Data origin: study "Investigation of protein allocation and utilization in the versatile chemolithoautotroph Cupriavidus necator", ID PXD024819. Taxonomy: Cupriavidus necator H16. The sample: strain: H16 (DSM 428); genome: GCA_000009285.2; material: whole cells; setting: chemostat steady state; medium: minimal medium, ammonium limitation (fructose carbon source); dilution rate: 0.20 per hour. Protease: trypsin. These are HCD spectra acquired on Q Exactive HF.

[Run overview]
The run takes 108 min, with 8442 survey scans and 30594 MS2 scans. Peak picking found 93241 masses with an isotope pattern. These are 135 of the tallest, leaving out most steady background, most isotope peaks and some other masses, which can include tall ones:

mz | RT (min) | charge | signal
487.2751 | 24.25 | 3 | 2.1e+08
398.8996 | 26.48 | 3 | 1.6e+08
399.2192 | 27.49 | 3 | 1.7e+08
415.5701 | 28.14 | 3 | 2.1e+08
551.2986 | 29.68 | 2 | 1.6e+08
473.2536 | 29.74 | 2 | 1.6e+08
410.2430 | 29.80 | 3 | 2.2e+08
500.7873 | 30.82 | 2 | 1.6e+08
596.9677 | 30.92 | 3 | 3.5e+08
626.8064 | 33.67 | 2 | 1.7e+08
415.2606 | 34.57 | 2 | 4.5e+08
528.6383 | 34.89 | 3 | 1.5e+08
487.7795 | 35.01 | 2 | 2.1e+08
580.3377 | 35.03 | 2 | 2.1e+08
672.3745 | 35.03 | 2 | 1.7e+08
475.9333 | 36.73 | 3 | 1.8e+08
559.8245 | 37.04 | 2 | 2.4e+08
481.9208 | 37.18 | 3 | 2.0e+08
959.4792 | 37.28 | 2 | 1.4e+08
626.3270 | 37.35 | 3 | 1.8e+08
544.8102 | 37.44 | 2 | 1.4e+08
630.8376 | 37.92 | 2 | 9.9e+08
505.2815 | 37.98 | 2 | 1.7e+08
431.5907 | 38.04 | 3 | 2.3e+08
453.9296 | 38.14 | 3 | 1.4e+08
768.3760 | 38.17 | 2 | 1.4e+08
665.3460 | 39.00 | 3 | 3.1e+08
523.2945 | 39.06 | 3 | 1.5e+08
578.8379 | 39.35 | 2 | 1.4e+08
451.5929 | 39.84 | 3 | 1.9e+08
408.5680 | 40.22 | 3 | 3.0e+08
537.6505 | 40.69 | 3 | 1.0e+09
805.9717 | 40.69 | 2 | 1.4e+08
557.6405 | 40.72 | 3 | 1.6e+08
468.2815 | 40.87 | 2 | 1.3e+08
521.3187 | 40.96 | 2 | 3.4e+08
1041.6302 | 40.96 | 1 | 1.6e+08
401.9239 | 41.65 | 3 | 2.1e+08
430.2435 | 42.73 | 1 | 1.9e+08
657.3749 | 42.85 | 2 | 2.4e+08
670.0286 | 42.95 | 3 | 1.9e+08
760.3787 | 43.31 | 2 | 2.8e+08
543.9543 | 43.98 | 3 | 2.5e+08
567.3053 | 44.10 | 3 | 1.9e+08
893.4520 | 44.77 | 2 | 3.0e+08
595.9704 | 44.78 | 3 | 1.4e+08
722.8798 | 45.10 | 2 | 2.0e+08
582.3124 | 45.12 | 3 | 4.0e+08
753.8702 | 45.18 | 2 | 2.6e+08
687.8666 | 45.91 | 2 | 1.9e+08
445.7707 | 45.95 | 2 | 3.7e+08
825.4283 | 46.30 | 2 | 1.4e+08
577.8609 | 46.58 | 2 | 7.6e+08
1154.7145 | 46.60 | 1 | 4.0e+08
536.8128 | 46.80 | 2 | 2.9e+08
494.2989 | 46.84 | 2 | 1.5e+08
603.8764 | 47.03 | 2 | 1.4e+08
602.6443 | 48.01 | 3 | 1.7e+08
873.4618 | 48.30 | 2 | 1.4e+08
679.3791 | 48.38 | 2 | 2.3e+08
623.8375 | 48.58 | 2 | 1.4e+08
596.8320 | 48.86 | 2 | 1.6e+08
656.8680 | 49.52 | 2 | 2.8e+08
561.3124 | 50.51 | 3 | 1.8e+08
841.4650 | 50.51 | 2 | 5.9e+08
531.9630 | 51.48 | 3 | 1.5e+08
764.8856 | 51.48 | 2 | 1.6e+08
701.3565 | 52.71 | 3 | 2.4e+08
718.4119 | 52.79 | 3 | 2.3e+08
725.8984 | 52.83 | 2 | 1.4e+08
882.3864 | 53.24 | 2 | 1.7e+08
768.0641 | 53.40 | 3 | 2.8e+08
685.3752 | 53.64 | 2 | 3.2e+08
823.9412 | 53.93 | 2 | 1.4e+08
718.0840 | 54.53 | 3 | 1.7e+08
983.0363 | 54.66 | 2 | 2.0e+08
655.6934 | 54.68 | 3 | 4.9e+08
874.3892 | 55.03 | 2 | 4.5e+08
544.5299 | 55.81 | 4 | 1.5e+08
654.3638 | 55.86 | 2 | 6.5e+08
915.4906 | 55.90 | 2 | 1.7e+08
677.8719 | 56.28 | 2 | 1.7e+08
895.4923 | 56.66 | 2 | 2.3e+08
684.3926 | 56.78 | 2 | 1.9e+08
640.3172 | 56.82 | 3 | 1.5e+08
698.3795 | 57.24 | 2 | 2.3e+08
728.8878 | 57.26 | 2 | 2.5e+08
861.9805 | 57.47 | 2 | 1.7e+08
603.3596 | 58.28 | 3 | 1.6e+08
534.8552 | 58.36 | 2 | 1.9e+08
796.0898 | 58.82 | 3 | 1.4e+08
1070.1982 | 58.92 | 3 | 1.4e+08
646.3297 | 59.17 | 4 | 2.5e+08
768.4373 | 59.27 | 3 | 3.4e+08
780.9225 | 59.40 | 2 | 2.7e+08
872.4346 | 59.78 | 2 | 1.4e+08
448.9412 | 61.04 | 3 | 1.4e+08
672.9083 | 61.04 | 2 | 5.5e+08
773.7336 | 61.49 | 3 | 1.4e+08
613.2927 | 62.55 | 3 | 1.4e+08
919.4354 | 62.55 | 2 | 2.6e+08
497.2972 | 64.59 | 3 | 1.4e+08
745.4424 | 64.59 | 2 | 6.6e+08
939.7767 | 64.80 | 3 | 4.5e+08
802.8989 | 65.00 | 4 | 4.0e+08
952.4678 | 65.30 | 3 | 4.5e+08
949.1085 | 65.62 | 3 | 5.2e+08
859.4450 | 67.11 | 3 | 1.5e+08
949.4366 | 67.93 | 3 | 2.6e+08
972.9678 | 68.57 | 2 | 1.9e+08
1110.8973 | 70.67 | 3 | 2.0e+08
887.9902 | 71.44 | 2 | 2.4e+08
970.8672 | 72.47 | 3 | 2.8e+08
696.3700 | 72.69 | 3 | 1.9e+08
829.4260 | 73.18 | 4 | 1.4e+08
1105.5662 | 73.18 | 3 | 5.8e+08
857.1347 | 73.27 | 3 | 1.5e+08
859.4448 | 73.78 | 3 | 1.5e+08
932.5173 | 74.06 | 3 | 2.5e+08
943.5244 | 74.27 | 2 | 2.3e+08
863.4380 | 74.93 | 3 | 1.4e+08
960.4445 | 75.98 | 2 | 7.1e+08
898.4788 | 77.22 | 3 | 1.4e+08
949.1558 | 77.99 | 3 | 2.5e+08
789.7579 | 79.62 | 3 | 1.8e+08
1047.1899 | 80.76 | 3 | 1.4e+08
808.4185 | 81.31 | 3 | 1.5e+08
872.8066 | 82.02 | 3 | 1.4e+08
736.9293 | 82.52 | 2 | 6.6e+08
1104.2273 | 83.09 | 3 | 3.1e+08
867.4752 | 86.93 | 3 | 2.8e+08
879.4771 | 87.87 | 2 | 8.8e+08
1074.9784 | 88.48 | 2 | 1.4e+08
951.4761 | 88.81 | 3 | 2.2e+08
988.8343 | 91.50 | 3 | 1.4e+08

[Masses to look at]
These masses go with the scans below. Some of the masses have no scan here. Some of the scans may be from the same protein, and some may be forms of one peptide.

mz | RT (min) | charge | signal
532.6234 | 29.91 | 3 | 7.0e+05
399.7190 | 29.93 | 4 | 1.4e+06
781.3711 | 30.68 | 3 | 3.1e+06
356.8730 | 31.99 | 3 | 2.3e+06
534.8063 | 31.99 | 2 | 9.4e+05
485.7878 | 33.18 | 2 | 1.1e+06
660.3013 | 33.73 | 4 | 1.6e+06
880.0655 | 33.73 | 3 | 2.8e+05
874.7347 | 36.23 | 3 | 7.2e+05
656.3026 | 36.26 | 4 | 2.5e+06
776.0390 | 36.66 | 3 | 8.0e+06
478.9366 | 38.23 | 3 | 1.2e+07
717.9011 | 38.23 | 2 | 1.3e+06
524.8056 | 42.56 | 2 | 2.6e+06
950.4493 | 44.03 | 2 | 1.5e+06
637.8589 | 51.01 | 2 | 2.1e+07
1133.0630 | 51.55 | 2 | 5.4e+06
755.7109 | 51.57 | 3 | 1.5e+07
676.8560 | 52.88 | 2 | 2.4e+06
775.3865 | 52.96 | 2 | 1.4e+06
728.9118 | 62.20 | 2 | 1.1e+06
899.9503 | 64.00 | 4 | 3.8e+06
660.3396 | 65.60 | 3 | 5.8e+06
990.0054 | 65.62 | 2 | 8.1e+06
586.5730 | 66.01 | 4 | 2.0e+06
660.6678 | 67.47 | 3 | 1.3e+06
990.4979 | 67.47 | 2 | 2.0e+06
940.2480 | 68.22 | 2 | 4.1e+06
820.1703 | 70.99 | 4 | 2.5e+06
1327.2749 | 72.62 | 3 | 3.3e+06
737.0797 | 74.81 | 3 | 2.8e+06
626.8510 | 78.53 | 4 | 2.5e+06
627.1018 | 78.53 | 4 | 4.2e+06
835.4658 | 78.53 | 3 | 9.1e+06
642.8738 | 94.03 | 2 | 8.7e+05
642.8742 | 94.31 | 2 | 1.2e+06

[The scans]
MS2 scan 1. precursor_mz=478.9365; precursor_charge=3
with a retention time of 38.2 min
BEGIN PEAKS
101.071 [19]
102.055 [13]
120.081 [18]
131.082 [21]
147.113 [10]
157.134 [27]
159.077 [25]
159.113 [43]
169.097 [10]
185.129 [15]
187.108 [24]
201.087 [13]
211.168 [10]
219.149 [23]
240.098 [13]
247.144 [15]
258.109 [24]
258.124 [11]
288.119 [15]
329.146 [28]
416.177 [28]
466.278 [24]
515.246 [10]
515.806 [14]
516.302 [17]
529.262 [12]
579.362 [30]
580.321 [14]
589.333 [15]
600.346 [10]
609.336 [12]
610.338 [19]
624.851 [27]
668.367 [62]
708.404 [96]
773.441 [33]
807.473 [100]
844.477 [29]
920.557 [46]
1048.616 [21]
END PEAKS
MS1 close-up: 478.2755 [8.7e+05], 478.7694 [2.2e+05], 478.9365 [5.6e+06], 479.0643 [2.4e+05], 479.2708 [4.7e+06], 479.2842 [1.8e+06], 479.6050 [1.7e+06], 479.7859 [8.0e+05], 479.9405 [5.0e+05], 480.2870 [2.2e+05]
Fragment assignments:
147.11: y1 +K
466.28: y3 +YR
579.36: y4 +I
708.40: y5 +E
807.47: y6 +V
920.56: y7 +I
1048.62: y8 +Q
589.33: y9++ +E
624.85: y10++ +A
668.37: y11++ +S
187.11: b2 +VS
515.25: b5 +AEQ
515.81: y8-H2O++
516.30: y8-NH3++
169.10: b2-H2O
159.11: a2
131.08: int. SA-CO
159.08: int. SA
201.09: int. AE
240.10: int. EQ-H2O
258.11: int. EQ
288.12: int. SAE
329.15: int. AEQ
416.18: int. SAEQ
101.07: imm. Q
102.06: imm. E
Possible identities: {"VSAEQIVEIYRK": "99%"}

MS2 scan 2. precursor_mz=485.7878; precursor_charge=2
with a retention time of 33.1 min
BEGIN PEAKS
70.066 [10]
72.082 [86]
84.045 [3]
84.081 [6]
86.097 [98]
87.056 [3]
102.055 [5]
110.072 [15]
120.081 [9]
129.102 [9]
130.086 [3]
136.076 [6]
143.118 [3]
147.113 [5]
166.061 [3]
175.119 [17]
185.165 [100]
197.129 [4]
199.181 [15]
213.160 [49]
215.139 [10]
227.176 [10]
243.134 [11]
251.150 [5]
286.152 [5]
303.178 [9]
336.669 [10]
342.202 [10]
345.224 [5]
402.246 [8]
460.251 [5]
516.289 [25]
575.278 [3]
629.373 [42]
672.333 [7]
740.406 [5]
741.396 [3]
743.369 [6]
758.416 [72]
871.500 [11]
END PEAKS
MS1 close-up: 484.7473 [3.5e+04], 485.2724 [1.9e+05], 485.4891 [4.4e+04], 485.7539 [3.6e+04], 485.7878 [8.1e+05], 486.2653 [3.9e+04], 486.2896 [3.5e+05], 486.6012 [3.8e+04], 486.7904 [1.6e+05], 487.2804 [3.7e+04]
Fragment assignments:
175.12: y1 +R
303.18: y2 +Q
402.25: y3 +V
516.29: y4 +N
629.37: y5 +L
758.42: y6 +E
871.50: y7 +L
213.16: b2 +VL
342.20: b3 +E
286.15: y2-NH3
740.41: y6-H2O
741.40: y6-NH3
185.17: a2
215.14: int. LE-CO
243.13: int. LE
72.08: imm. V
84.05: imm. E-H2O
86.10: imm. L/I
87.06: imm. N
102.06: imm. E
Possible identities: {"VLELNVQR": "99%"}

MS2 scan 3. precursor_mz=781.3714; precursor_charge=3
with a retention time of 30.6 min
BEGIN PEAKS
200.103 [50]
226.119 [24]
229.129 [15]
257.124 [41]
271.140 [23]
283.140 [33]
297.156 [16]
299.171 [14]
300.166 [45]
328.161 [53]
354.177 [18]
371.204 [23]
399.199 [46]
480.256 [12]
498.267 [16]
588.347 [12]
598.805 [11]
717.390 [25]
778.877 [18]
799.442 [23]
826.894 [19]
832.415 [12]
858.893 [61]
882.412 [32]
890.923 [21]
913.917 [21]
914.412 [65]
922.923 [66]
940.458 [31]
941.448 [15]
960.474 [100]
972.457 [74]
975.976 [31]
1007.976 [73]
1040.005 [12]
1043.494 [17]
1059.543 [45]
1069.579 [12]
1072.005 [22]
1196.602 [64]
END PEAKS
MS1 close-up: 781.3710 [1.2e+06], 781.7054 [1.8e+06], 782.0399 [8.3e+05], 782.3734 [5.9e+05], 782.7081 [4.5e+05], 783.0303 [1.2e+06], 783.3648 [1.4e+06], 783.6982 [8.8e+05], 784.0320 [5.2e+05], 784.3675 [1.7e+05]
Fragment assignments:
588.35: y6
717.39: y7 +E
832.42: y8 +D
960.47: y10 +GA
1059.54: y11 +V
1196.60: y12 +H
598.81: y12++
778.88: y15++ +M(ox)NV
858.89: y16++ +C(cam)
922.92: y17++ +Q
972.46: y18++ +V
1007.98: y19++ +A
1043.49: y20++ +A
1072.01: y21++ +G
200.10: b3 +GAA
257.12: b4 +G
328.16: b5 +A
399.20: b6 +A
498.27: b7 +V
229.13: y2-NH3
826.89: y16-CH4SO++
890.92: y17-CH4SO++
913.92: y17-H2O++
914.41: y17-NH3++
940.46: y18-CH4SO++
975.98: y19-CH4SO++
1040.01: y21-CH4SO++
480.26: b7-H2O
300.17: a5
371.20: a6
271.14: int. AAGA
299.17: int. AVQ
Possible identities: {"GAAGAAVQC(cam)M(ox)NVHVGADEATGLRA": "99%"}

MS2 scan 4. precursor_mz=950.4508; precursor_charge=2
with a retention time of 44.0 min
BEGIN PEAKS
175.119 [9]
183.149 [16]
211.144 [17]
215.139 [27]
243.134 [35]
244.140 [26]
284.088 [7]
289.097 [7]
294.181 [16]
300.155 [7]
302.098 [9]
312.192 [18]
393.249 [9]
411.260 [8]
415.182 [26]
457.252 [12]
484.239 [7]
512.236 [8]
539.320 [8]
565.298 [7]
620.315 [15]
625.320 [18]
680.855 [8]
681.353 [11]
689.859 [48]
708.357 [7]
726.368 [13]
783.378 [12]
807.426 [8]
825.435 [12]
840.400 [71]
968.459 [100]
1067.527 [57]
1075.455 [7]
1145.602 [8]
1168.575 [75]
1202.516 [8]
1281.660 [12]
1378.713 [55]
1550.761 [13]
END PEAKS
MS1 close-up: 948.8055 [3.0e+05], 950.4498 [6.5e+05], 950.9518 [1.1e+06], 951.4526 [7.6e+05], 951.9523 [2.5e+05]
Fragment assignments: no assignments
Possible identities: not identified

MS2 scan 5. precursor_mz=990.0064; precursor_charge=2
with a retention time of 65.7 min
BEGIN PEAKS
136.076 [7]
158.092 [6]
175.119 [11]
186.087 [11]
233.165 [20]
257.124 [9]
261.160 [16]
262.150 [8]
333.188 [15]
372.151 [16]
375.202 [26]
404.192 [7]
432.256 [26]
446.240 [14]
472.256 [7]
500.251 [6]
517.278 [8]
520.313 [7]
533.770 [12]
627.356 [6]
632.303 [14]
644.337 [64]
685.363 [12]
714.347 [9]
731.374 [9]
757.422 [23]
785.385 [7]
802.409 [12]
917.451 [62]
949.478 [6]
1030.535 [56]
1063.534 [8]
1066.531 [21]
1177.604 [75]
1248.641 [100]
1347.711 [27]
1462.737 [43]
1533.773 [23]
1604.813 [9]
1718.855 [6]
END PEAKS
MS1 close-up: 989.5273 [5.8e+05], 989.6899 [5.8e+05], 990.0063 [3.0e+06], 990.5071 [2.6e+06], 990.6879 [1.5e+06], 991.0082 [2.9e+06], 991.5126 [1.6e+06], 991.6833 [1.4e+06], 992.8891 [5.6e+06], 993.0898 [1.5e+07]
Fragment assignments:
175.12: y1 +R
262.15: y2 +S
333.19: y3 +A
432.26: y4 +V
644.34: y6 +PD
757.42: y7 +L
917.45: y8 +C(cam)
1030.54: y9 +L
1177.60: y10 +F
1248.64: y11 +A
1347.71: y12 +V
1462.74: y13 +D
1533.77: y14 +A
1604.81: y15 +A
1718.86: y16 +N
261.16: b2 +FL
375.20: b3 +N
446.24: b4 +A
517.28: b5 +A
632.30: b6 +D
731.37: b7 +V
802.41: b8 +A
949.48: b9 +F
158.09: y1-NH3
500.25: b5-NH3
714.35: b7-NH3
785.39: b8-NH3
233.17: a2
186.09: int. NA
257.12: int. NAA
372.15: int. NAAD
Possible identities: {"FLNAADVAFLC(cam)LPDVASR": "99%"}

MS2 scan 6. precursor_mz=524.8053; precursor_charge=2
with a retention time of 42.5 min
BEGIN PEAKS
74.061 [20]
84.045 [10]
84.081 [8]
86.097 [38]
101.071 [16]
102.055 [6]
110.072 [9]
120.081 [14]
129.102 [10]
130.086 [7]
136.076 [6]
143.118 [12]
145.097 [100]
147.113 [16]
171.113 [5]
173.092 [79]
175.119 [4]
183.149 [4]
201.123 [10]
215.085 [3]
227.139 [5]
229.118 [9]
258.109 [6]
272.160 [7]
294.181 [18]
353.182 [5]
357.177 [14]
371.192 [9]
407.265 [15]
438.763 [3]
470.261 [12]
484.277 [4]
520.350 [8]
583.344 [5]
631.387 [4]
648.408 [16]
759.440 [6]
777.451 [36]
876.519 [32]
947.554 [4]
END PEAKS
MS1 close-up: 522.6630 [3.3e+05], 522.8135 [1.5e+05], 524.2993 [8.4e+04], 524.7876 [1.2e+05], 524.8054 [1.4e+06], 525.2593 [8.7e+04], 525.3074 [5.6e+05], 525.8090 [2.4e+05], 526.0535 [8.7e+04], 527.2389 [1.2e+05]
Fragment assignments:
147.11: y1 +K
294.18: y2 +F
407.27: y3 +I
520.35: y4 +I
648.41: y5 +Q
777.45: y6 +E
876.52: y7 +V
438.76: y7++
947.55: y8 +A
173.09: b2 +TA
272.16: b3 +V
129.10: y1-H2O
130.09: y1-NH3
631.39: y5-NH3
759.44: y6-H2O
74.06: a1
145.10: a2
143.12: int. AV-CO
171.11: int. AV
201.12: int. VE-CO
229.12: int. VE
258.11: int. EQ
353.18: int. EQI-H2O
357.18: int. VEQ
371.19: int. EQI
470.26: int. VEQI
484.28: int. EQII
84.05: imm. E-H2O
84.08: imm. K-NH3
86.10: imm. L/I
101.07: imm. Q
102.06: imm. E
120.08: imm. F
Possible identities: {"TAVEQIIFK": "99%"}

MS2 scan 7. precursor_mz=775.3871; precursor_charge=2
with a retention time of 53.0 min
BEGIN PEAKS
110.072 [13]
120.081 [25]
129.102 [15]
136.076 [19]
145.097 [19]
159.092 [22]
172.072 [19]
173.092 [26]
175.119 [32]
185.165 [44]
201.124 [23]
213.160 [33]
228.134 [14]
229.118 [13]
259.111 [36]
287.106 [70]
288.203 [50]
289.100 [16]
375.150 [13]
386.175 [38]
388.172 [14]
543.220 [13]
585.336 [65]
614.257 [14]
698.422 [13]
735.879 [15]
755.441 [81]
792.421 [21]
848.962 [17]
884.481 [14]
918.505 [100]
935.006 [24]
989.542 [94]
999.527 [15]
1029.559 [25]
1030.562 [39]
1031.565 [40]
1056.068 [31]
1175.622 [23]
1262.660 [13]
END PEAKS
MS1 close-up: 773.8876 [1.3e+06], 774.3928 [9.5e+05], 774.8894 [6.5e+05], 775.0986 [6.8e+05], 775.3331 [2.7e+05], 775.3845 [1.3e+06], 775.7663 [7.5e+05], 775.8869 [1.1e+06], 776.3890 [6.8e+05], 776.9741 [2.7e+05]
Fragment assignments:
175.12: y1 +R
585.34: y5
698.42: y6 +L
755.44: y7 +G
918.51: y8 +Y
989.54: y9 +A
1175.62: y10 +W
1262.66: y11 +S
173.09: b2 +TA
375.15: b4 +DS
543.22: b5-H2O
614.26: b6-H2O
145.10: a2
136.08: imm. Y
159.09: imm. W
Possible identities: {"TADSWAYGLPELAR": "99%"}

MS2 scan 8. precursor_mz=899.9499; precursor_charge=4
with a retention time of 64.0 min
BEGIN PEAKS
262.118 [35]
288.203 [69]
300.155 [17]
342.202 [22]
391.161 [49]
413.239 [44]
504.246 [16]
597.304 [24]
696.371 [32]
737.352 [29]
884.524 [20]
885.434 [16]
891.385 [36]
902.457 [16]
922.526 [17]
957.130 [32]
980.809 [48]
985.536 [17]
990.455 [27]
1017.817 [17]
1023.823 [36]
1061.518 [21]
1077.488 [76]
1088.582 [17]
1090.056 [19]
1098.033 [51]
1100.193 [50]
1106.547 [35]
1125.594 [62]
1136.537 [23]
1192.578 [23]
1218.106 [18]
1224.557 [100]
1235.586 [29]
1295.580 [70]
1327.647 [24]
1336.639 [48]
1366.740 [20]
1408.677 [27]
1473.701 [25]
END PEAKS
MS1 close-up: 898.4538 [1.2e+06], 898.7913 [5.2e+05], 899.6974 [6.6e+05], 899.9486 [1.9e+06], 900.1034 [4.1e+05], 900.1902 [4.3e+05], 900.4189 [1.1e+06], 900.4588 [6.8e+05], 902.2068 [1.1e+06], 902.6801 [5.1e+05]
Fragment assignments:
288.20: y2 +LR
902.46: y8
1106.55: y10 +GF
1235.59: y11 +E
1336.64: y12 +T
1473.70: y13 +H
737.35: y13++
1192.58: y21++
1327.65: y24++ +GNV
885.43: y24+++
957.13: y26+++ +SQ
980.81: y27+++ +A
1023.82: y28+++ +E
1061.52: y29+++ +L
413.24: b4
300.16: int. LAD
342.20: int. LLD
Possible identities: {"ALLDLEASQGNVLDHDFIAVHTEGFEALADDLR via the M+2 peak": "90%"}

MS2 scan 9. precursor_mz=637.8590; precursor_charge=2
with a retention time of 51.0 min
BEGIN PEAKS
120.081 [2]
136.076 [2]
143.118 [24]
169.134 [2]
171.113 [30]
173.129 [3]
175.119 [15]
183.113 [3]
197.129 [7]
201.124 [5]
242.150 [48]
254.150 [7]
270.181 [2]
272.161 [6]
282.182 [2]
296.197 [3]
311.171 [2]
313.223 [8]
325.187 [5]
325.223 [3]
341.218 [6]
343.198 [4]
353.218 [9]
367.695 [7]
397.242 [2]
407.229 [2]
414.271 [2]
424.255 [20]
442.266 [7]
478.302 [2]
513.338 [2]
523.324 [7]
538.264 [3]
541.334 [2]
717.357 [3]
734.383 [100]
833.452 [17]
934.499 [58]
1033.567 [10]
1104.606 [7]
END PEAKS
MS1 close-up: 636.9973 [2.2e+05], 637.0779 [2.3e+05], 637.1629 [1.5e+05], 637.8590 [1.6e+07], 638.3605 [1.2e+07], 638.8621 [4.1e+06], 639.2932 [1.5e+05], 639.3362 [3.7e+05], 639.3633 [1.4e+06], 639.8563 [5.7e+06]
Fragment assignments:
175.12: y1 +R
538.26: y4 +FTD
734.38: y6 +PV
367.70: y6++
833.45: y7 +V
934.50: y8 +T
1033.57: y9 +V
1104.61: y10 +A
171.11: b2 +GL
242.15: b3 +A
341.22: b4 +V
442.27: b5 +T
541.33: b6 +V
717.36: y6-NH3
424.26: b5-H2O
523.32: b6-H2O
143.12: a2
313.22: a4
414.27: a5
513.34: a6
169.13: int. VP-CO
173.13: int. VT-CO
183.11: int. VT-H2O
197.13: int. VP
201.12: int. VT
254.15: int. AVT-H2O
272.16: int. AVT
296.20: int. VPV
397.24: int. VTVP
120.08: imm. F
Possible identities: {"GLAVTVPVFTDR": "99%"}

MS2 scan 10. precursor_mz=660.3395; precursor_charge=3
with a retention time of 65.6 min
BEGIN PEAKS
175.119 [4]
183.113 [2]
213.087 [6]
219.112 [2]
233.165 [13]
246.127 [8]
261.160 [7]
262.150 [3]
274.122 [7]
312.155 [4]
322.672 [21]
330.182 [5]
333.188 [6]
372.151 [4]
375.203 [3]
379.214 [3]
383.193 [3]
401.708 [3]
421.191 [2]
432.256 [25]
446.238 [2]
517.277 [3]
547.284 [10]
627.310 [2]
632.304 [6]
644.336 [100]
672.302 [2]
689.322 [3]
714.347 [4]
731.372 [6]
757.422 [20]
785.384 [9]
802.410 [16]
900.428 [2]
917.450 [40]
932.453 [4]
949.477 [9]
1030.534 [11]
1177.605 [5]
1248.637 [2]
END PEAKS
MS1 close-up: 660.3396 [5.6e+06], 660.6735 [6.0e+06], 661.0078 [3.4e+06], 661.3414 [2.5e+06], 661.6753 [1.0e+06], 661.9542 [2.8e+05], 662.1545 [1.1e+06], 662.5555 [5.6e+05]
Same neutral mass as scan 5, in a different charge state and at about the same time. Recurring here: scan 5's y3, y4, y6, y7, y8, y9, y10 and y11.
Fragment assignments:
175.12: y1 +R
262.15: y2 +S
333.19: y3 +A
432.26: y4 +V
547.28: y5 +D
644.34: y6 +P
322.67: y6++
757.42: y7 +L
379.21: y7++
917.45: y8 +C(cam)
1030.53: y9 +L
1177.61: y10 +F
1248.64: y11 +A
261.16: b2 +FL
375.20: b3 +N
446.24: b4 +A
517.28: b5 +A
632.30: b6 +D
731.37: b7 +V
802.41: b8 +A
949.48: b9 +F
627.31: y6-NH3
900.43: y8-NH3
714.35: b7-NH3
785.38: b8-NH3
932.45: b9-NH3
233.17: a2
213.09: int. PD
219.11: int. AF
246.13: int. LC(cam)-CO
274.12: int. LC(cam)
312.16: int. PDV
372.15: int. NAAD
383.19: int. PDVA
421.19: int. FLC(cam)
Possible identities: {"FLNAADVAFLC(cam)LPDVASR": "99%"}

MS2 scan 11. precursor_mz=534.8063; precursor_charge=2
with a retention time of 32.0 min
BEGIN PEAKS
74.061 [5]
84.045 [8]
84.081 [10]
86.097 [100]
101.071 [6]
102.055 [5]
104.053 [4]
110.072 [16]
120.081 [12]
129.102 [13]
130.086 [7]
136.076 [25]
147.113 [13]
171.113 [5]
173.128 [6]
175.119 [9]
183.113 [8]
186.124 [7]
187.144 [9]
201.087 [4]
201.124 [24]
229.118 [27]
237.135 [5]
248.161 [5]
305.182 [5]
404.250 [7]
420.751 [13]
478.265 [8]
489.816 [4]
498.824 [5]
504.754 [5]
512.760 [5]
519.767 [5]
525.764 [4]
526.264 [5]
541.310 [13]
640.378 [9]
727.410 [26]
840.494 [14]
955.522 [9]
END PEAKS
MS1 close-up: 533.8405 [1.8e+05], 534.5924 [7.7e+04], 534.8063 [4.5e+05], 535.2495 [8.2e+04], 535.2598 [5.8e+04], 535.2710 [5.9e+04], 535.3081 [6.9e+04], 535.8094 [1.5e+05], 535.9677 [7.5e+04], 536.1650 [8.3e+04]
Fragment assignments:
147.11: y1 +K
248.16: y2 +T
305.18: y3 +G
404.25: y4 +V
541.31: y5 +H
640.38: y6 +V
727.41: y7 +S
840.49: y8 +L
420.75: y8++
955.52: y9 +D
478.27: y9++
229.12: b2 +LD
129.10: y1-H2O
130.09: y1-NH3
201.12: a2
237.14: int. VH
74.06: imm. T
84.08: imm. K-NH3
86.10: imm. L/I
110.07: imm. H
Possible identities: {"LDLSVHVGTK": "99%"}

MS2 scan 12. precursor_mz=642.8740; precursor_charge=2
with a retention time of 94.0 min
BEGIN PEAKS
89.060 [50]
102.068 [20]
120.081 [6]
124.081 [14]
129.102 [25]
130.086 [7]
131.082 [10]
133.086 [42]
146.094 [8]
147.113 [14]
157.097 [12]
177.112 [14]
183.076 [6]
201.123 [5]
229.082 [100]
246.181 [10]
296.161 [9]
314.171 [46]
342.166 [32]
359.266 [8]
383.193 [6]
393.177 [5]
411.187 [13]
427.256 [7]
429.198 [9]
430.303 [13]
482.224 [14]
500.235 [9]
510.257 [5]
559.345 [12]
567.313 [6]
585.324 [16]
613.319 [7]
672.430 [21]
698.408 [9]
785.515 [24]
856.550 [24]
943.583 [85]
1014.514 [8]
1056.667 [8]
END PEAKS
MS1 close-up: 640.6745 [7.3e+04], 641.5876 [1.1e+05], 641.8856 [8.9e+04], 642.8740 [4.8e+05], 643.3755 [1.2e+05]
Fragment assignments:
672.43: y6
856.55: y8 +LA
314.17: b3 +ELA
429.20: b4 +D
613.32: b6 +LA
296.16: b3-H2O
411.19: b4-H2O
585.32: a6
Possible identities: {"ELADLARAAAKR": "30%"}

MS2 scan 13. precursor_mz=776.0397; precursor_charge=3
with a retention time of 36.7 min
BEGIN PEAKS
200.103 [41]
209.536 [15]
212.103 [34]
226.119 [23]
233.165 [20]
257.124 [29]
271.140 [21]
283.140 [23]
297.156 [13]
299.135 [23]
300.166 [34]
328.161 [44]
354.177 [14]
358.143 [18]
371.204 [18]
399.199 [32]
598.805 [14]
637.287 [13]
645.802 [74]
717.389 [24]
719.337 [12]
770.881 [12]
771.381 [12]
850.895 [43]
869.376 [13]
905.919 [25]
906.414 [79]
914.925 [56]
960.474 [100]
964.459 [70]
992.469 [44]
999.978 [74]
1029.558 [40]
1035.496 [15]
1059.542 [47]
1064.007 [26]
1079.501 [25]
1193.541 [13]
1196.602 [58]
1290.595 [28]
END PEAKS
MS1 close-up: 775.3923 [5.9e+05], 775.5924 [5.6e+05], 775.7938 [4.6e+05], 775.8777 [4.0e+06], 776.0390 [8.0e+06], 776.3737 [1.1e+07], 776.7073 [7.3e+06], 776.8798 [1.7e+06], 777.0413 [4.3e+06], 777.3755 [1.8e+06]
Relative to scan 3, the neutral mass is about 16.00 Da lighter. The peaks in common include that scan's b4, b5, b6, y7, y10, y11, y12 and y12++. Moved by the same mass, divided by the ion's charge: scan 3's y15++ to 770.88, y16++ to 850.90, y17++ to 914.93, y18++ to 964.46, y19++ to 999.98.
Fragment assignments:
717.39: y7
960.47: y10 +GAD
1059.54: y11 +V
1196.60: y12 +H
598.81: y12++
770.88: y15++ +MNV
850.90: y16++ +C(cam)
914.93: y17++ +Q
964.46: y18++ +V
999.98: y19++ +A
1035.50: y20++ +A
1064.01: y21++ +G
200.10: b3 +GAA
257.12: b4 +G
328.16: b5 +A
399.20: b6 +A
905.92: y17-H2O++
906.41: y17-NH3++
300.17: a5
371.20: a6
271.14: int. AAGA
771.38: y15++ isotope
Possible identities: {"GAAGAAVQC(cam)MNVHVGADEATGLRA": "90%"}

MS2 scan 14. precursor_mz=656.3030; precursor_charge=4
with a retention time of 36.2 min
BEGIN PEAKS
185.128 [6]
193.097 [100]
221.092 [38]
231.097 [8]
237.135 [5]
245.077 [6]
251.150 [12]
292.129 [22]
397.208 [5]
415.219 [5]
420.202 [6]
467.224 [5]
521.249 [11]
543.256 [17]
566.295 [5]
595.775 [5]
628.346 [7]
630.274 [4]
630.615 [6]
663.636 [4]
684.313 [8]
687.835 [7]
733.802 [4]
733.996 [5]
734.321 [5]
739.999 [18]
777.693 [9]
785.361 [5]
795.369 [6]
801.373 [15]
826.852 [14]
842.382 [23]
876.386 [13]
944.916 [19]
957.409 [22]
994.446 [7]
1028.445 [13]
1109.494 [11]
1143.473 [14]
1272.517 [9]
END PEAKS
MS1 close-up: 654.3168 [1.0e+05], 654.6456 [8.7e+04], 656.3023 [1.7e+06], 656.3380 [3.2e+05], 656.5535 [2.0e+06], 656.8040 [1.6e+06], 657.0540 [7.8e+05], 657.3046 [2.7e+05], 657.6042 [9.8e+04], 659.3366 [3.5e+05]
Fragment assignments:
420.20: y3 +MNR
521.25: y4 +T
684.31: y5 +Y
785.36: y6 +T
842.38: y7 +G
957.41: y8 +N(deam)
1028.45: y9 +A
1143.47: y10 +D
1272.52: y11 +E
733.80: y13++ +GH
826.85: y15++ +SV
876.39: y16++ +V
944.92: y17++ +H
630.27: y17+++
994.45: y18++ +V
1109.49: y20++ +TE
740.00: y20+++
777.69: y21+++ +I
801.37: y22+++ +A
221.09: b2 +GY
292.13: b3 +A
193.10: a2
185.13: int. AI
231.10: int. TE
237.14: int. VH
245.08: int. ED
415.22: int. AITE
467.22: int. TEVH
630.62: y17+++ isotope
Possible identities: {"GYAITEVHVSVGHEDAN(deam)GTYTMNR": "99%"}

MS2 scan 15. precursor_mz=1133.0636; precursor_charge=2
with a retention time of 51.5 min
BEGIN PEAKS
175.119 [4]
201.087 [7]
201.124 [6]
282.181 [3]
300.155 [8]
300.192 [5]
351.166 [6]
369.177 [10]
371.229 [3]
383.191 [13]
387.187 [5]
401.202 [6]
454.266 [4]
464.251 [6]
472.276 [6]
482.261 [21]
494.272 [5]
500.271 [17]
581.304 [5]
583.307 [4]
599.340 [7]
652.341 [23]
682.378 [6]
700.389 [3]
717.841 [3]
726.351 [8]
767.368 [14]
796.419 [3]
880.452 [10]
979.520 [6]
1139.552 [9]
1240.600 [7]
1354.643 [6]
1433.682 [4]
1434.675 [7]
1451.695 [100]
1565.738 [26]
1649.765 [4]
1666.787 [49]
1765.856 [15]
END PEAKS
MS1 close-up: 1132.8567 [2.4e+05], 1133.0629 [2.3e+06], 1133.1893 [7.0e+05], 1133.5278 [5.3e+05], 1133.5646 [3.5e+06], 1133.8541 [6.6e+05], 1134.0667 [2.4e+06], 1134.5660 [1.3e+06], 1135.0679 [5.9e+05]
Fragment assignments:
175.12: y1 +R
494.27: y4 +TAF
581.30: y5 +S
652.34: y6 +A
767.37: y7 +D
880.45: y8 +I
979.52: y9 +V
1139.55: y10 +C(cam)
1240.60: y11 +T
1354.64: y12 +N
1451.70: y13 +P
726.35: y13++
1565.74: y14 +N
1666.79: y15 +T
1765.86: y16 +V
201.09: b2 +EA
300.16: b3 +V
387.19: b4 +S
500.27: b5 +L
599.34: b6 +V
700.39: b7 +T
1433.68: y13-H2O
1434.68: y13-NH3
717.84: y13-NH3++
1649.77: y15-NH3
369.18: b4-H2O
482.26: b5-H2O
682.38: b7-H2O
796.42: b8-H2O
472.28: a5
201.12: int. SL
282.18: int. VSL-H2O
300.19: int. VSL
371.23: int. AVSL
Possible identities: {"EAVSLVTNPNTC(cam)VIDASTAFR": "99%"}

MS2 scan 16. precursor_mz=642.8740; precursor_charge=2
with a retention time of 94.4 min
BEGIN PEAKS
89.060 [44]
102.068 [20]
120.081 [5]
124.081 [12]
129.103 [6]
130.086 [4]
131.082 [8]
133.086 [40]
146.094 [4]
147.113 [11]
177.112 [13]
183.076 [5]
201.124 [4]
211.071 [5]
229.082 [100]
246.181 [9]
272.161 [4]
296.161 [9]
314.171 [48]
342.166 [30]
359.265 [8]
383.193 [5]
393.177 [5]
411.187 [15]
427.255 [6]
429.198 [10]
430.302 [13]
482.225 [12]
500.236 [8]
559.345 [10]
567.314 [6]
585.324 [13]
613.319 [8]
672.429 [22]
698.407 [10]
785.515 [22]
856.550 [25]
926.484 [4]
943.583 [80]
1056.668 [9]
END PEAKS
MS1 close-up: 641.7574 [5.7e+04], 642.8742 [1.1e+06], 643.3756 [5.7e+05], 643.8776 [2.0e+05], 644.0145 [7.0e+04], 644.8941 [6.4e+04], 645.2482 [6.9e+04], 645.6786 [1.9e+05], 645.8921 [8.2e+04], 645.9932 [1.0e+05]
Fragment assignments:
672.43: y6
856.55: y8 +LA
314.17: b3 +ELA
429.20: b4 +D
613.32: b6 +LA
296.16: b3-H2O
411.19: b4-H2O
585.32: a6
Possible identities: {"ELADLARAAAKR": "30%"}

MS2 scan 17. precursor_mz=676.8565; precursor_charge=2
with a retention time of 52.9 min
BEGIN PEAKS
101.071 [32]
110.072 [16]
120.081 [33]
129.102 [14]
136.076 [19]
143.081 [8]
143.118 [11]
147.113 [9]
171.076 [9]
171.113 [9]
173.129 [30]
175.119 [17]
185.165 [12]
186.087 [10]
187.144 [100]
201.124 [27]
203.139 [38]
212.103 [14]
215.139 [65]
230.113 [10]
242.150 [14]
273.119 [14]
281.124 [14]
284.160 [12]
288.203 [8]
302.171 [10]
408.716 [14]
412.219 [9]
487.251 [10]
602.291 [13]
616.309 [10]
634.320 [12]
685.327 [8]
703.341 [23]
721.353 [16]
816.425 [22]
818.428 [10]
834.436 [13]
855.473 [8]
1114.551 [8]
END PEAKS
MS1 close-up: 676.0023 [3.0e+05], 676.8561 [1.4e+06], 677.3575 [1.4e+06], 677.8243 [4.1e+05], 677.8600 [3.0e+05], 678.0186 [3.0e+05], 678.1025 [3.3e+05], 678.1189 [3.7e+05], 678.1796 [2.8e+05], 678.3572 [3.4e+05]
Fragment assignments:
203.14: y2 +IA
215.14: b2 +TL
302.17: b3 +S
487.25: b5 +GQ
634.32: b6 +F
721.35: b7 +S
834.44: b8 +I
284.16: b3-H2O
616.31: b6-H2O
703.34: b7-H2O
816.43: b8-H2O
187.14: a2
173.13: int. LS-CO
186.09: int. GQ
201.12: int. LS
212.10: int. QT-H2O
230.11: int. QT
242.15: int. IQ
273.12: int. SGQ
101.07: imm. Q
120.08: imm. F
Possible identities: {"TLSGQFSIQTSIA": "99%"}

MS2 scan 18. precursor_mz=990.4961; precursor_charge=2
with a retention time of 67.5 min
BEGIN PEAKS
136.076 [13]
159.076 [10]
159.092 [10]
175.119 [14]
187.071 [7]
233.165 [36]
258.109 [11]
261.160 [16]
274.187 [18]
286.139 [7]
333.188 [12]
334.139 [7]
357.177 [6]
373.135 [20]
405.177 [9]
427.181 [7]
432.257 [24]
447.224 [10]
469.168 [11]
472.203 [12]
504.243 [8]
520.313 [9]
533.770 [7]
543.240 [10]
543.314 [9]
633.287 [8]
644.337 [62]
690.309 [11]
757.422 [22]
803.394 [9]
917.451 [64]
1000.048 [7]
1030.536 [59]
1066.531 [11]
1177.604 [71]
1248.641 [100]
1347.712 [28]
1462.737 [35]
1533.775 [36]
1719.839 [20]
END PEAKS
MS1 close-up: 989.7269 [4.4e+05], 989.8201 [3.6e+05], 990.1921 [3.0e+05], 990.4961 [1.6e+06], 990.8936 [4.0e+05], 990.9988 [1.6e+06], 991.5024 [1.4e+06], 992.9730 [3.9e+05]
Relative to scan 5, the neutral mass is about 0.98 Da heavier. The peaks in common include that scan's y7, y8, y9, y10, y11, y12, y13 and y14. Shifted by that mass: scan 5's b4 to 447.22, b6 to 633.29, b8 to 803.39, y16 to 1719.84.
Fragment assignments:
175.12: y1 +R
333.19: y3 +AS
432.26: y4 +V
644.34: y6 +PD
757.42: y7 +L
917.45: y8 +C(cam)
1030.54: y9 +L
1177.60: y10 +F
1248.64: y11 +A
1347.71: y12 +V
1462.74: y13 +D
1533.78: y14 +A
1719.84: y16 +N(deam)A
261.16: b2 +FL
447.22: b4 +N(deam)A
633.29: b6 +AD
803.39: b8 +VA
233.17: a2
159.08: int. AS
187.07: int. N(deam)A
258.11: int. N(deam)AA
286.14: int. ADV
357.18: int. AADV
373.14: int. N(deam)AAD
Possible identities: {"FLN(deam)AADVAFLC(cam)LPDVASR": "95%"}

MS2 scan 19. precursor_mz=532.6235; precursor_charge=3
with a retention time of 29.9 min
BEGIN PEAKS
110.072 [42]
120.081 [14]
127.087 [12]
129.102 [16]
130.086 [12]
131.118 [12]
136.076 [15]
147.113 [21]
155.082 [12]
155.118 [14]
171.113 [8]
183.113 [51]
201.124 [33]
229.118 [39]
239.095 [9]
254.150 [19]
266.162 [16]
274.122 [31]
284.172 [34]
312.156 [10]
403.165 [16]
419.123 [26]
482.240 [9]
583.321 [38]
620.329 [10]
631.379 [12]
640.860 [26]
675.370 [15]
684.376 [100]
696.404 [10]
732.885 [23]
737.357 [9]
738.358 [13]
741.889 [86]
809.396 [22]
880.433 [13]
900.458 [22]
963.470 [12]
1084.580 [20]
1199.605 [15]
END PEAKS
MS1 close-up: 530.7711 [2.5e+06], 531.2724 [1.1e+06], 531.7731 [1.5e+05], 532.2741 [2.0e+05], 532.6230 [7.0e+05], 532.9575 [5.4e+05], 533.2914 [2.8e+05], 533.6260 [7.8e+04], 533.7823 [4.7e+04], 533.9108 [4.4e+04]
Fragment assignments:
147.11: y1 +K
284.17: y2 +H
583.32: y5 +GLE
696.40: y6 +L
640.86: y11++
684.38: y12++ +S
741.89: y13++ +D
229.12: b2 +LD
900.46: b8
129.10: y1-H2O
130.09: y1-NH3
266.16: y2-H2O
675.37: y12-H2O++
732.89: y13-H2O++
201.12: a2
171.11: int. LG
110.07: imm. H
136.08: imm. Y
Possible identities: {"LDSPRPYALGLEHK": "99%"}

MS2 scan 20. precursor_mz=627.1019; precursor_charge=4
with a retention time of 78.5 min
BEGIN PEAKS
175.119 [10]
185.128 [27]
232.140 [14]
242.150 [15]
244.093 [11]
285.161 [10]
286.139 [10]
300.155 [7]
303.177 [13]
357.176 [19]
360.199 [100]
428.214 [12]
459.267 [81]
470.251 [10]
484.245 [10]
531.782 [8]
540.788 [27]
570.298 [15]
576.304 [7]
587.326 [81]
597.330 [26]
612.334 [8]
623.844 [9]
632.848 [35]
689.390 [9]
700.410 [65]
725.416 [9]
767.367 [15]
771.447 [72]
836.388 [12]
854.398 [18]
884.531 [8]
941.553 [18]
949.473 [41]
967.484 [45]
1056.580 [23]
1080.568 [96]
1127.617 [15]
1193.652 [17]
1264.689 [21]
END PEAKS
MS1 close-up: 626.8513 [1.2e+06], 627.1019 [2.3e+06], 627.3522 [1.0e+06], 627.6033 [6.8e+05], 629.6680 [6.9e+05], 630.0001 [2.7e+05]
Fragment assignments:
175.12: y1 +R
232.14: y2 +G
303.18: y3 +A
360.20: y4 +G
459.27: y5 +V
587.33: y6 +Q
700.41: y7 +L
771.45: y8 +A
884.53: y9 +L
941.55: y10 +G
1056.58: y11 +D
1127.62: y12 +A
767.37: b8
854.40: b9 +S
967.48: b10 +L
484.25: b10++
1080.57: b11 +L
540.79: b11++
1193.65: b12 +I
597.33: b12++
1264.69: b13 +A
632.85: b13++
689.39: b14++ +L
570.30: y6-NH3
836.39: b9-H2O
949.47: b10-H2O
531.78: b11-H2O++
623.84: b13-H2O++
185.13: int. IA
242.15: int. LQ
244.09: int. ADG
286.14: int. DGL
300.16: int. LAD
357.18: int. LADG
Possible identities: {"TADSLHAASLLIALADGLALQVGAGR via the M+1 peak": "99%"}

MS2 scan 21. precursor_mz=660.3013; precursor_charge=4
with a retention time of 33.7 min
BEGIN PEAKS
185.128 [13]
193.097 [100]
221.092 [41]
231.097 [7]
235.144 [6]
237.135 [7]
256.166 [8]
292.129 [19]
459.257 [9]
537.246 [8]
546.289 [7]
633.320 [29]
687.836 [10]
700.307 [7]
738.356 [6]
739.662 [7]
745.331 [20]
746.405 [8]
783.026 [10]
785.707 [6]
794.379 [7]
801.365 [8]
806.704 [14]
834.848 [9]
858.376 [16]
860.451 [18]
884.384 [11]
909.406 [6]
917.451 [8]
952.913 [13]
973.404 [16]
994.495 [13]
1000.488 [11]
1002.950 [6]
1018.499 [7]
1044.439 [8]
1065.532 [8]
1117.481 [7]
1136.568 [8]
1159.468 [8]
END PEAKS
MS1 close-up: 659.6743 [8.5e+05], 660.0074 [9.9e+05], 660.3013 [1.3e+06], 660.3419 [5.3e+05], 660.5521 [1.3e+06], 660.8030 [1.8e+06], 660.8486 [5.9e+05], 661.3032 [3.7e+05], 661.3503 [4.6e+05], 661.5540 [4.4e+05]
Against scan 14, this peptide measures about 15.99 Da heavier. Shared peaks include that scan's b2 and b3. Shifted by that mass: that scan's y4 to 537.25, y5 to 700.31, y7 to 858.38, y8 to 973.40, y9 to 1044.44.
Fragment assignments:
537.25: y4
700.31: y5 +Y
858.38: y7 +GT
973.40: y8 +N(deam)
1044.44: y9 +A
1159.47: y10 +D
834.85: y15++
884.38: y16++ +V
952.91: y17++ +H
745.33: y20+++ +TEV
783.03: y21+++ +I
806.70: y22+++ +A
221.09: b2 +GY
292.13: b3 +A
794.38: y7-CH4SO
909.41: y8-CH4SO
193.10: a2
185.13: int. AI
231.10: int. TE
237.14: int. VH
Possible identities: {"GYAITEVHVSVGHEDAN(deam)GTYTM(ox)NR": "99%"}

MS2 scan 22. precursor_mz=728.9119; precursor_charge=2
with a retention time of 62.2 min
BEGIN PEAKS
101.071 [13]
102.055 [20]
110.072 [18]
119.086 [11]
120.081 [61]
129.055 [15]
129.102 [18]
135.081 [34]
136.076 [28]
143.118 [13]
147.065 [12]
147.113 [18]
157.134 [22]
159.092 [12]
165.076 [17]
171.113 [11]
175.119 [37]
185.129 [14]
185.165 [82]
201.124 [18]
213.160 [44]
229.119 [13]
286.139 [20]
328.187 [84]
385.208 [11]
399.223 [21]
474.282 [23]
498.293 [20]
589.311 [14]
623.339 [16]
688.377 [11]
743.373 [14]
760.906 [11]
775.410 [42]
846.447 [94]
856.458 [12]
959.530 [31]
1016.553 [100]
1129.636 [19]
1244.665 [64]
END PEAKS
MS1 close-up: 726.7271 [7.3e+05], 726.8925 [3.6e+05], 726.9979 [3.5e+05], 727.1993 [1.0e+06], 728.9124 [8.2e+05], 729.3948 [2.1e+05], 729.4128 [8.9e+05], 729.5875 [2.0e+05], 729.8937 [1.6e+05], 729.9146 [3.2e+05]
Fragment assignments:
175.12: y1 +R
474.28: y3 +LW
589.31: y4 +D
688.38: y5 +V
775.41: y6 +S
846.45: y7 +A
959.53: y8 +I
1016.55: y9 +G
1129.64: y10 +L
1244.67: y11 +D
213.16: b2 +IV
328.19: b3 +D
498.29: b5 +LG
185.17: a2
143.12: int. LG-CO
157.13: int. IA-CO
171.11: int. LG
185.13: int. IA
201.12: int. DL-CO
229.12: int. DL
286.14: int. DLG
385.21: int. VDLG
399.22: int. DLGI
159.09: imm. W
Possible identities: {"IVDLGIASVDLWR": "99%"}

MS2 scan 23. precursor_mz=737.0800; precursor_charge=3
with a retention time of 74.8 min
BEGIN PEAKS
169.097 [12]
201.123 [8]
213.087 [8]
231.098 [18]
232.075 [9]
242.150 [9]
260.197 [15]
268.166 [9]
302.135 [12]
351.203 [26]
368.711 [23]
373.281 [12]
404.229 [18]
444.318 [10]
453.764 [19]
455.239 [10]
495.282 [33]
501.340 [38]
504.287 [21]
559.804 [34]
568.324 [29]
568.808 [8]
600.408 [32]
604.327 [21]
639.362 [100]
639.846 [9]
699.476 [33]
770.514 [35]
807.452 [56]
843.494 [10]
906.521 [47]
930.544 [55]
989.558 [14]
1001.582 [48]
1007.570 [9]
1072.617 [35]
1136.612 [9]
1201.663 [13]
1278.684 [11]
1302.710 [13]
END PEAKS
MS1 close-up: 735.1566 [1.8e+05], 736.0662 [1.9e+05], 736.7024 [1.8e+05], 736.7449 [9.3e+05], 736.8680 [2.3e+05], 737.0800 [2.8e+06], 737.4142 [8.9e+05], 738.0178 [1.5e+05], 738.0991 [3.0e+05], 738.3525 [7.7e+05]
Fragment assignments:
260.20: y2 +LK
373.28: y3 +L
444.32: y4 +A
501.34: y5 +G
600.41: y6 +V
699.48: y7 +V
770.51: y8 +A
930.54: y9 +C(cam)
1001.58: y10 +A
1072.62: y11 +A
1201.66: y12 +E
1302.71: y13 +T
455.24: b4
568.32: b5 +I
639.36: b6 +A
368.71: b7++ +P
807.45: b8 +A
404.23: b8++
906.52: b9 +V
453.76: b9++
1007.57: b10 +T
504.29: b10++
1136.61: b11 +E
568.81: b11++
604.33: b12++ +A
1278.68: b13 +A
639.85: b13++
989.56: b10-H2O
495.28: b10-H2O++
559.80: b11-H2O++
169.10: int. AP
201.12: int. VT
213.09: int. TE-H2O
231.10: int. TE
232.08: int. AC(cam)
242.15: int. GAL
268.17: int. PAV
302.14: int. TEA
Possible identities: {"HGFLIAPAVTEAAC(cam)AVVGALLK via the M+1 peak": "99%"}

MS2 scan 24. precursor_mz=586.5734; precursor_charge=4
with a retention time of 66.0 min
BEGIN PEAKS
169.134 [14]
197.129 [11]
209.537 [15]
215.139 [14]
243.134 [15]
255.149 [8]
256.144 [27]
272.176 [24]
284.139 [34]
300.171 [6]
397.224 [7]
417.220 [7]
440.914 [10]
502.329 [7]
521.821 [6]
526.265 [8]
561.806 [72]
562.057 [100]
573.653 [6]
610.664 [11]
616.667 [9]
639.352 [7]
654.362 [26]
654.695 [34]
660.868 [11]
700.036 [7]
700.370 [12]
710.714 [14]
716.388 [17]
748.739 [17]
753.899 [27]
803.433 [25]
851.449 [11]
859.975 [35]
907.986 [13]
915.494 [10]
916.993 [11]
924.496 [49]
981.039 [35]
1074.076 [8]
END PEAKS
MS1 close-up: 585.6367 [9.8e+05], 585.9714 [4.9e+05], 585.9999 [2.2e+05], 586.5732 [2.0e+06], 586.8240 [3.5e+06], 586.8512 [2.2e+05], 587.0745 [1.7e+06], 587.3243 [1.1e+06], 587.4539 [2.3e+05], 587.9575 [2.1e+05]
Fragment assignments:
502.33: y4
521.82: y8++
660.87: y10++ +YD
440.91: y10+++
753.90: y12++ +AD
803.43: y13++ +V
859.98: y14++ +L
573.65: y14+++
924.50: y15++ +E
616.67: y15+++
981.04: y16++ +L
654.36: y16+++
1074.08: y17++ +W
716.39: y17+++
748.74: y18+++ +P
561.81: y18++++
197.13: b2 +VP
300.17: y5-H2O++
915.49: y15-H2O++
169.13: a2
215.14: int. LE-CO
243.13: int. LE
256.14: int. PW-CO
284.14: int. PW
397.22: int. PWL
526.27: int. PWLE
639.35: int. PWLEL
562.06: y18++++ isotope
654.70: y16+++ isotope
Possible identities: {"VPWLELVADYDRIRDLIEK": "99%"}

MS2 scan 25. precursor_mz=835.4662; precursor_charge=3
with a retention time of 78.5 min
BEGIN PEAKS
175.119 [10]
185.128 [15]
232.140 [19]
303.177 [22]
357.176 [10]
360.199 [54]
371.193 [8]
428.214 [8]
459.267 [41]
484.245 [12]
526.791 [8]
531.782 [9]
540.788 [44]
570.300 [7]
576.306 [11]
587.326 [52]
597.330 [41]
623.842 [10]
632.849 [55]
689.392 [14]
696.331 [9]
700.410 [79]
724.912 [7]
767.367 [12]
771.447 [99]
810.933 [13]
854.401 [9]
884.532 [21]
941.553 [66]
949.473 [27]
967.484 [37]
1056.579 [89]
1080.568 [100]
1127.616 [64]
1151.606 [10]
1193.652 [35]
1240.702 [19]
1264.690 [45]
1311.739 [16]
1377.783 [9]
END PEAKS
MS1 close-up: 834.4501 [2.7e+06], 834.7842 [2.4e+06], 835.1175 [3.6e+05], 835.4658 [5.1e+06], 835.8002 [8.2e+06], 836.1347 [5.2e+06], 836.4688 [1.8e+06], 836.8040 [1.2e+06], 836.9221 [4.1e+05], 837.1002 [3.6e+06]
Fragment assignments:
175.12: y1 +R
232.14: y2 +G
303.18: y3 +A
360.20: y4 +G
459.27: y5 +V
587.33: y6 +Q
700.41: y7 +L
771.45: y8 +A
884.53: y9 +L
941.55: y10 +G
1056.58: y11 +D
1127.62: y12 +A
1240.70: y13 +L
1311.74: y14 +A
696.33: b7
767.37: b8 +A
854.40: b9 +S
967.48: b10 +L
484.25: b10++
1080.57: b11 +L
540.79: b11++
1193.65: b12 +I
597.33: b12++
1264.69: b13 +A
632.85: b13++
1377.78: b14 +L
689.39: b14++
724.91: b15++ +A
810.93: b17++ +DG
570.30: y6-NH3
949.47: b10-H2O
531.78: b11-H2O++
623.84: b13-H2O++
185.13: int. IA
357.18: int. LADG
371.19: int. ALAD
Possible identities: {"TADSLHAASLLIALADGLALQVGAGR": "99%"}

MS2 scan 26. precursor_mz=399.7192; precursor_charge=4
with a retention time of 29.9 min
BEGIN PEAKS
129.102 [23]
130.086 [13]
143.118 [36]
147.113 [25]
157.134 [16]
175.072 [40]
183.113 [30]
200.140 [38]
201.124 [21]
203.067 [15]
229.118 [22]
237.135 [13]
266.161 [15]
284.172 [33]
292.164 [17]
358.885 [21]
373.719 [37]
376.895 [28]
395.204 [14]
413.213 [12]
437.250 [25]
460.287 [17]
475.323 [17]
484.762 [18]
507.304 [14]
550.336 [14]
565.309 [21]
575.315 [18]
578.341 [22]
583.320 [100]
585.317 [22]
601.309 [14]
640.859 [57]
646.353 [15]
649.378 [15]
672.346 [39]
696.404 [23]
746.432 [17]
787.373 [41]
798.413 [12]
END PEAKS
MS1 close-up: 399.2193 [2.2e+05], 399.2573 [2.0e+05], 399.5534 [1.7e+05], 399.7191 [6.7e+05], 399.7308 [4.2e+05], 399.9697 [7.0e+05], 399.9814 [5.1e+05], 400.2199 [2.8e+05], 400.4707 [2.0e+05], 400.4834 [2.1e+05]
The same neutral mass as scan 19, at another charge and at about the same time. The peaks in common include scan 19's b2, y1, y2, y5, y6 and y11++.
Fragment assignments:
147.11: y1 +K
284.17: y2 +H
413.21: y3 +E
583.32: y5 +GL
292.16: y5++
696.40: y6 +L
640.86: y11++
229.12: b2 +LD
129.10: y1-H2O
130.09: y1-NH3
266.16: y2-H2O
395.20: y3-H2O
565.31: y5-H2O
201.12: a2
585.32: int. PRPYA
Possible identities: {"LDSPRPYALGLEHK": "99%"}
Probable second peptide in the scan: HVTVLADTAIR, 3+, precursor 399.23. Ions: b2 237.14, b4 437.25, y4 460.29, b5 550.34, y5 575.32, y6 646.35

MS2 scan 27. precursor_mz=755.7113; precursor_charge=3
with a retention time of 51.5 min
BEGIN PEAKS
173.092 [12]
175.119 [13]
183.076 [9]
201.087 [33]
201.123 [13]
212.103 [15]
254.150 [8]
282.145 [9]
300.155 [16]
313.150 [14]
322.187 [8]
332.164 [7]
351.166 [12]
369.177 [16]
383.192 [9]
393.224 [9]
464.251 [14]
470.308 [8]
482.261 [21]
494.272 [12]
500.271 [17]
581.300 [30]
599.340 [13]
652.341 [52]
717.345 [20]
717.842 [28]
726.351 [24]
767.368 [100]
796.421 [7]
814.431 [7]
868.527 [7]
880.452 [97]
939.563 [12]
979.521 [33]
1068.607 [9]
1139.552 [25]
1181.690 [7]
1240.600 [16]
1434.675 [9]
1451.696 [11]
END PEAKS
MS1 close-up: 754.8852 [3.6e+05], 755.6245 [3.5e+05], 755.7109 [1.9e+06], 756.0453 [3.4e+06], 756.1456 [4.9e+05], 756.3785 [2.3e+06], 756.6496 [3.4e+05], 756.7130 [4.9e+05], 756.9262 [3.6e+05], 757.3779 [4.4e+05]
The same neutral mass as scan 15, at another charge and at about the same time. Shared peaks include scan 15's y6, y7, y8, y9, y10, y11, y13 and y13++.
Fragment assignments:
175.12: y1 +R
322.19: y2 +F
393.22: y3 +A
494.27: y4 +T
581.30: y5 +S
652.34: y6 +A
767.37: y7 +D
880.45: y8 +I
979.52: y9 +V
1139.55: y10 +C(cam)
1240.60: y11 +T
1451.70: y13 +PN
726.35: y13++
201.09: b2 +EA
300.16: b3 +V
500.27: b5 +SL
599.34: b6 +V
814.43: b8 +TN
1434.68: y13-NH3
717.35: y13-H2O++
717.84: y13-NH3++
183.08: b2-H2O
282.15: b3-H2O
369.18: b4-H2O
482.26: b5-H2O
796.42: b8-H2O
173.09: a2
201.12: int. SL
212.10: int. NP
313.15: int. TNP
Possible identities: {"EAVSLVTNPNTC(cam)VIDASTAFR": "99%"}

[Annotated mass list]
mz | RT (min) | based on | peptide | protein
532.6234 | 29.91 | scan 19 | LDSPRPYALGLEHK | argC1
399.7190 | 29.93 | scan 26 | LDSPRPYALGLEHK | argC1
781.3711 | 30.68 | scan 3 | GAAGAAVQC(cam)M(ox)NVHVGADEATGLRA | argC1
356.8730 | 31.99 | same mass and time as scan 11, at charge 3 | LDLSVHVGTK | cbbB
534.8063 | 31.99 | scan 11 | LDLSVHVGTK | cbbB
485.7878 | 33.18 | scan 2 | VLELNVQR | thiO
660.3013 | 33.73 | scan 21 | GYAITEVHVSVGHEDAN(deam)GTYTM(ox)NR | OsmC family peroxiredoxin (Q0K4W8)
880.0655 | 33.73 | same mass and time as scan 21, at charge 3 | GYAITEVHVSVGHEDAN(deam)GTYTM(ox)NR | OsmC family peroxiredoxin (Q0K4W8)
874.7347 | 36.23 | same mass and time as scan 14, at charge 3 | GYAITEVHVSVGHEDAN(deam)GTYTMNR | OsmC family peroxiredoxin (Q0K4W8)
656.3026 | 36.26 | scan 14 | GYAITEVHVSVGHEDAN(deam)GTYTMNR | OsmC family peroxiredoxin (Q0K4W8)
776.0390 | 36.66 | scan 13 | GAAGAAVQC(cam)MNVHVGADEATGLRA | argC1
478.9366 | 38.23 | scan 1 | VSAEQIVEIYRK | argC1
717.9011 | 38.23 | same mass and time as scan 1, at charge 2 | VSAEQIVEIYRK | argC1
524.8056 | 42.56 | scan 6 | TAVEQIIFK | TetR/AcrR family transcriptional regulator (A0AAE5ZBS0)
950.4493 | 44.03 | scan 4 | unassigned | -
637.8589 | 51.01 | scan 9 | GLAVTVPVFTDR | argC1
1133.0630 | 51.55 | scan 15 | EAVSLVTNPNTC(cam)VIDASTAFR | argC1
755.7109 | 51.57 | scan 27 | EAVSLVTNPNTC(cam)VIDASTAFR | argC1
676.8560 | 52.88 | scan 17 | TLSGQFSIQTSIA | OsmC family peroxiredoxin (Q0K4W8)
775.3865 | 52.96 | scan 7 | TADSWAYGLPELAR | argC1
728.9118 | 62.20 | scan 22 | IVDLGIASVDLWR | thiO
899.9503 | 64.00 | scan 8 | ALLDLEASQGNVLDHDFIAVHTEGFEALADDLR via the M+2 peak | cbbB
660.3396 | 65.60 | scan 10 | FLNAADVAFLC(cam)LPDVASR | argC1
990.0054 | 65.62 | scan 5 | FLNAADVAFLC(cam)LPDVASR | argC1
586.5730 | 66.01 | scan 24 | VPWLELVADYDRIRDLIEK | cbbB
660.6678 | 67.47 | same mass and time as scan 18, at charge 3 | FLN(deam)AADVAFLC(cam)LPDVASR | argC1
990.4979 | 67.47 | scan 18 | FLN(deam)AADVAFLC(cam)LPDVASR | argC1
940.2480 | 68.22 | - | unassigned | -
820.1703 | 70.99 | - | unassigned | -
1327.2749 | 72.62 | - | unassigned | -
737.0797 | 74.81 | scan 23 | HGFLIAPAVTEAAC(cam)AVVGALLK via the M+1 peak | thiO
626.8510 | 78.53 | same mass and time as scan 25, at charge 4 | TADSLHAASLLIALADGLALQVGAGR | TetR/AcrR family transcriptional regulator (A0AAE5ZBS0)
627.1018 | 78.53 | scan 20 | TADSLHAASLLIALADGLALQVGAGR via the M+1 peak | TetR/AcrR family transcriptional regulator (A0AAE5ZBS0)
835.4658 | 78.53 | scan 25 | TADSLHAASLLIALADGLALQVGAGR | TetR/AcrR family transcriptional regulator (A0AAE5ZBS0)
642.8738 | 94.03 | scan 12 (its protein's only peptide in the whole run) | ELADLARAAAKR (only a guess) | Site-specific DNA-methyltransferase (adenine-specific) (A0A367PJJ1), if the peptide is right (rests on one peptide)
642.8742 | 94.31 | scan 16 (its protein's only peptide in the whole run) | ELADLARAAAKR (only a guess) | Site-specific DNA-methyltransferase (adenine-specific) (A0A367PJJ1), if the peptide is right (rests on one peptide)

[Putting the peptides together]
- Scans 1, 3, 5, 7, 9, 10, 13, 15, 18, 19, 26 and 27: 7 peptides of N-acetyl-gamma-glutamyl-phosphate reductase (argC1, Q0KF49). These scans cover residues 47-99, 167-180, 207-218, 223-234 and 292-315 of its 315 residues.
- Scans 2, 22 and 23: 3 peptides of D-amino-acid oxidase (thiO, Q0KF33). These scans cover residues 67-79, 303-310 and 338-359 of its 397 residues.
- Scans 6, 20 and 25: 2 peptides of TetR/AcrR family transcriptional regulator (E6A55_04270, A0AAE5ZBS0). These scans cover residues 172-197 and 211-219 of its 227 residues.
- Scans 8, 11 and 24: 3 peptides of FdhF/YdeP family oxidoreductase (cbbB, Q0K1F2). These scans cover residues 297-329, 482-491 and 567-585 of its 757 residues.
- Scans 14, 17 and 21: 2 peptides of OsmC family peroxiredoxin (H16_B0150, Q0K4W8). These scans cover residues 66-89 and 117-129 of its 129 residues.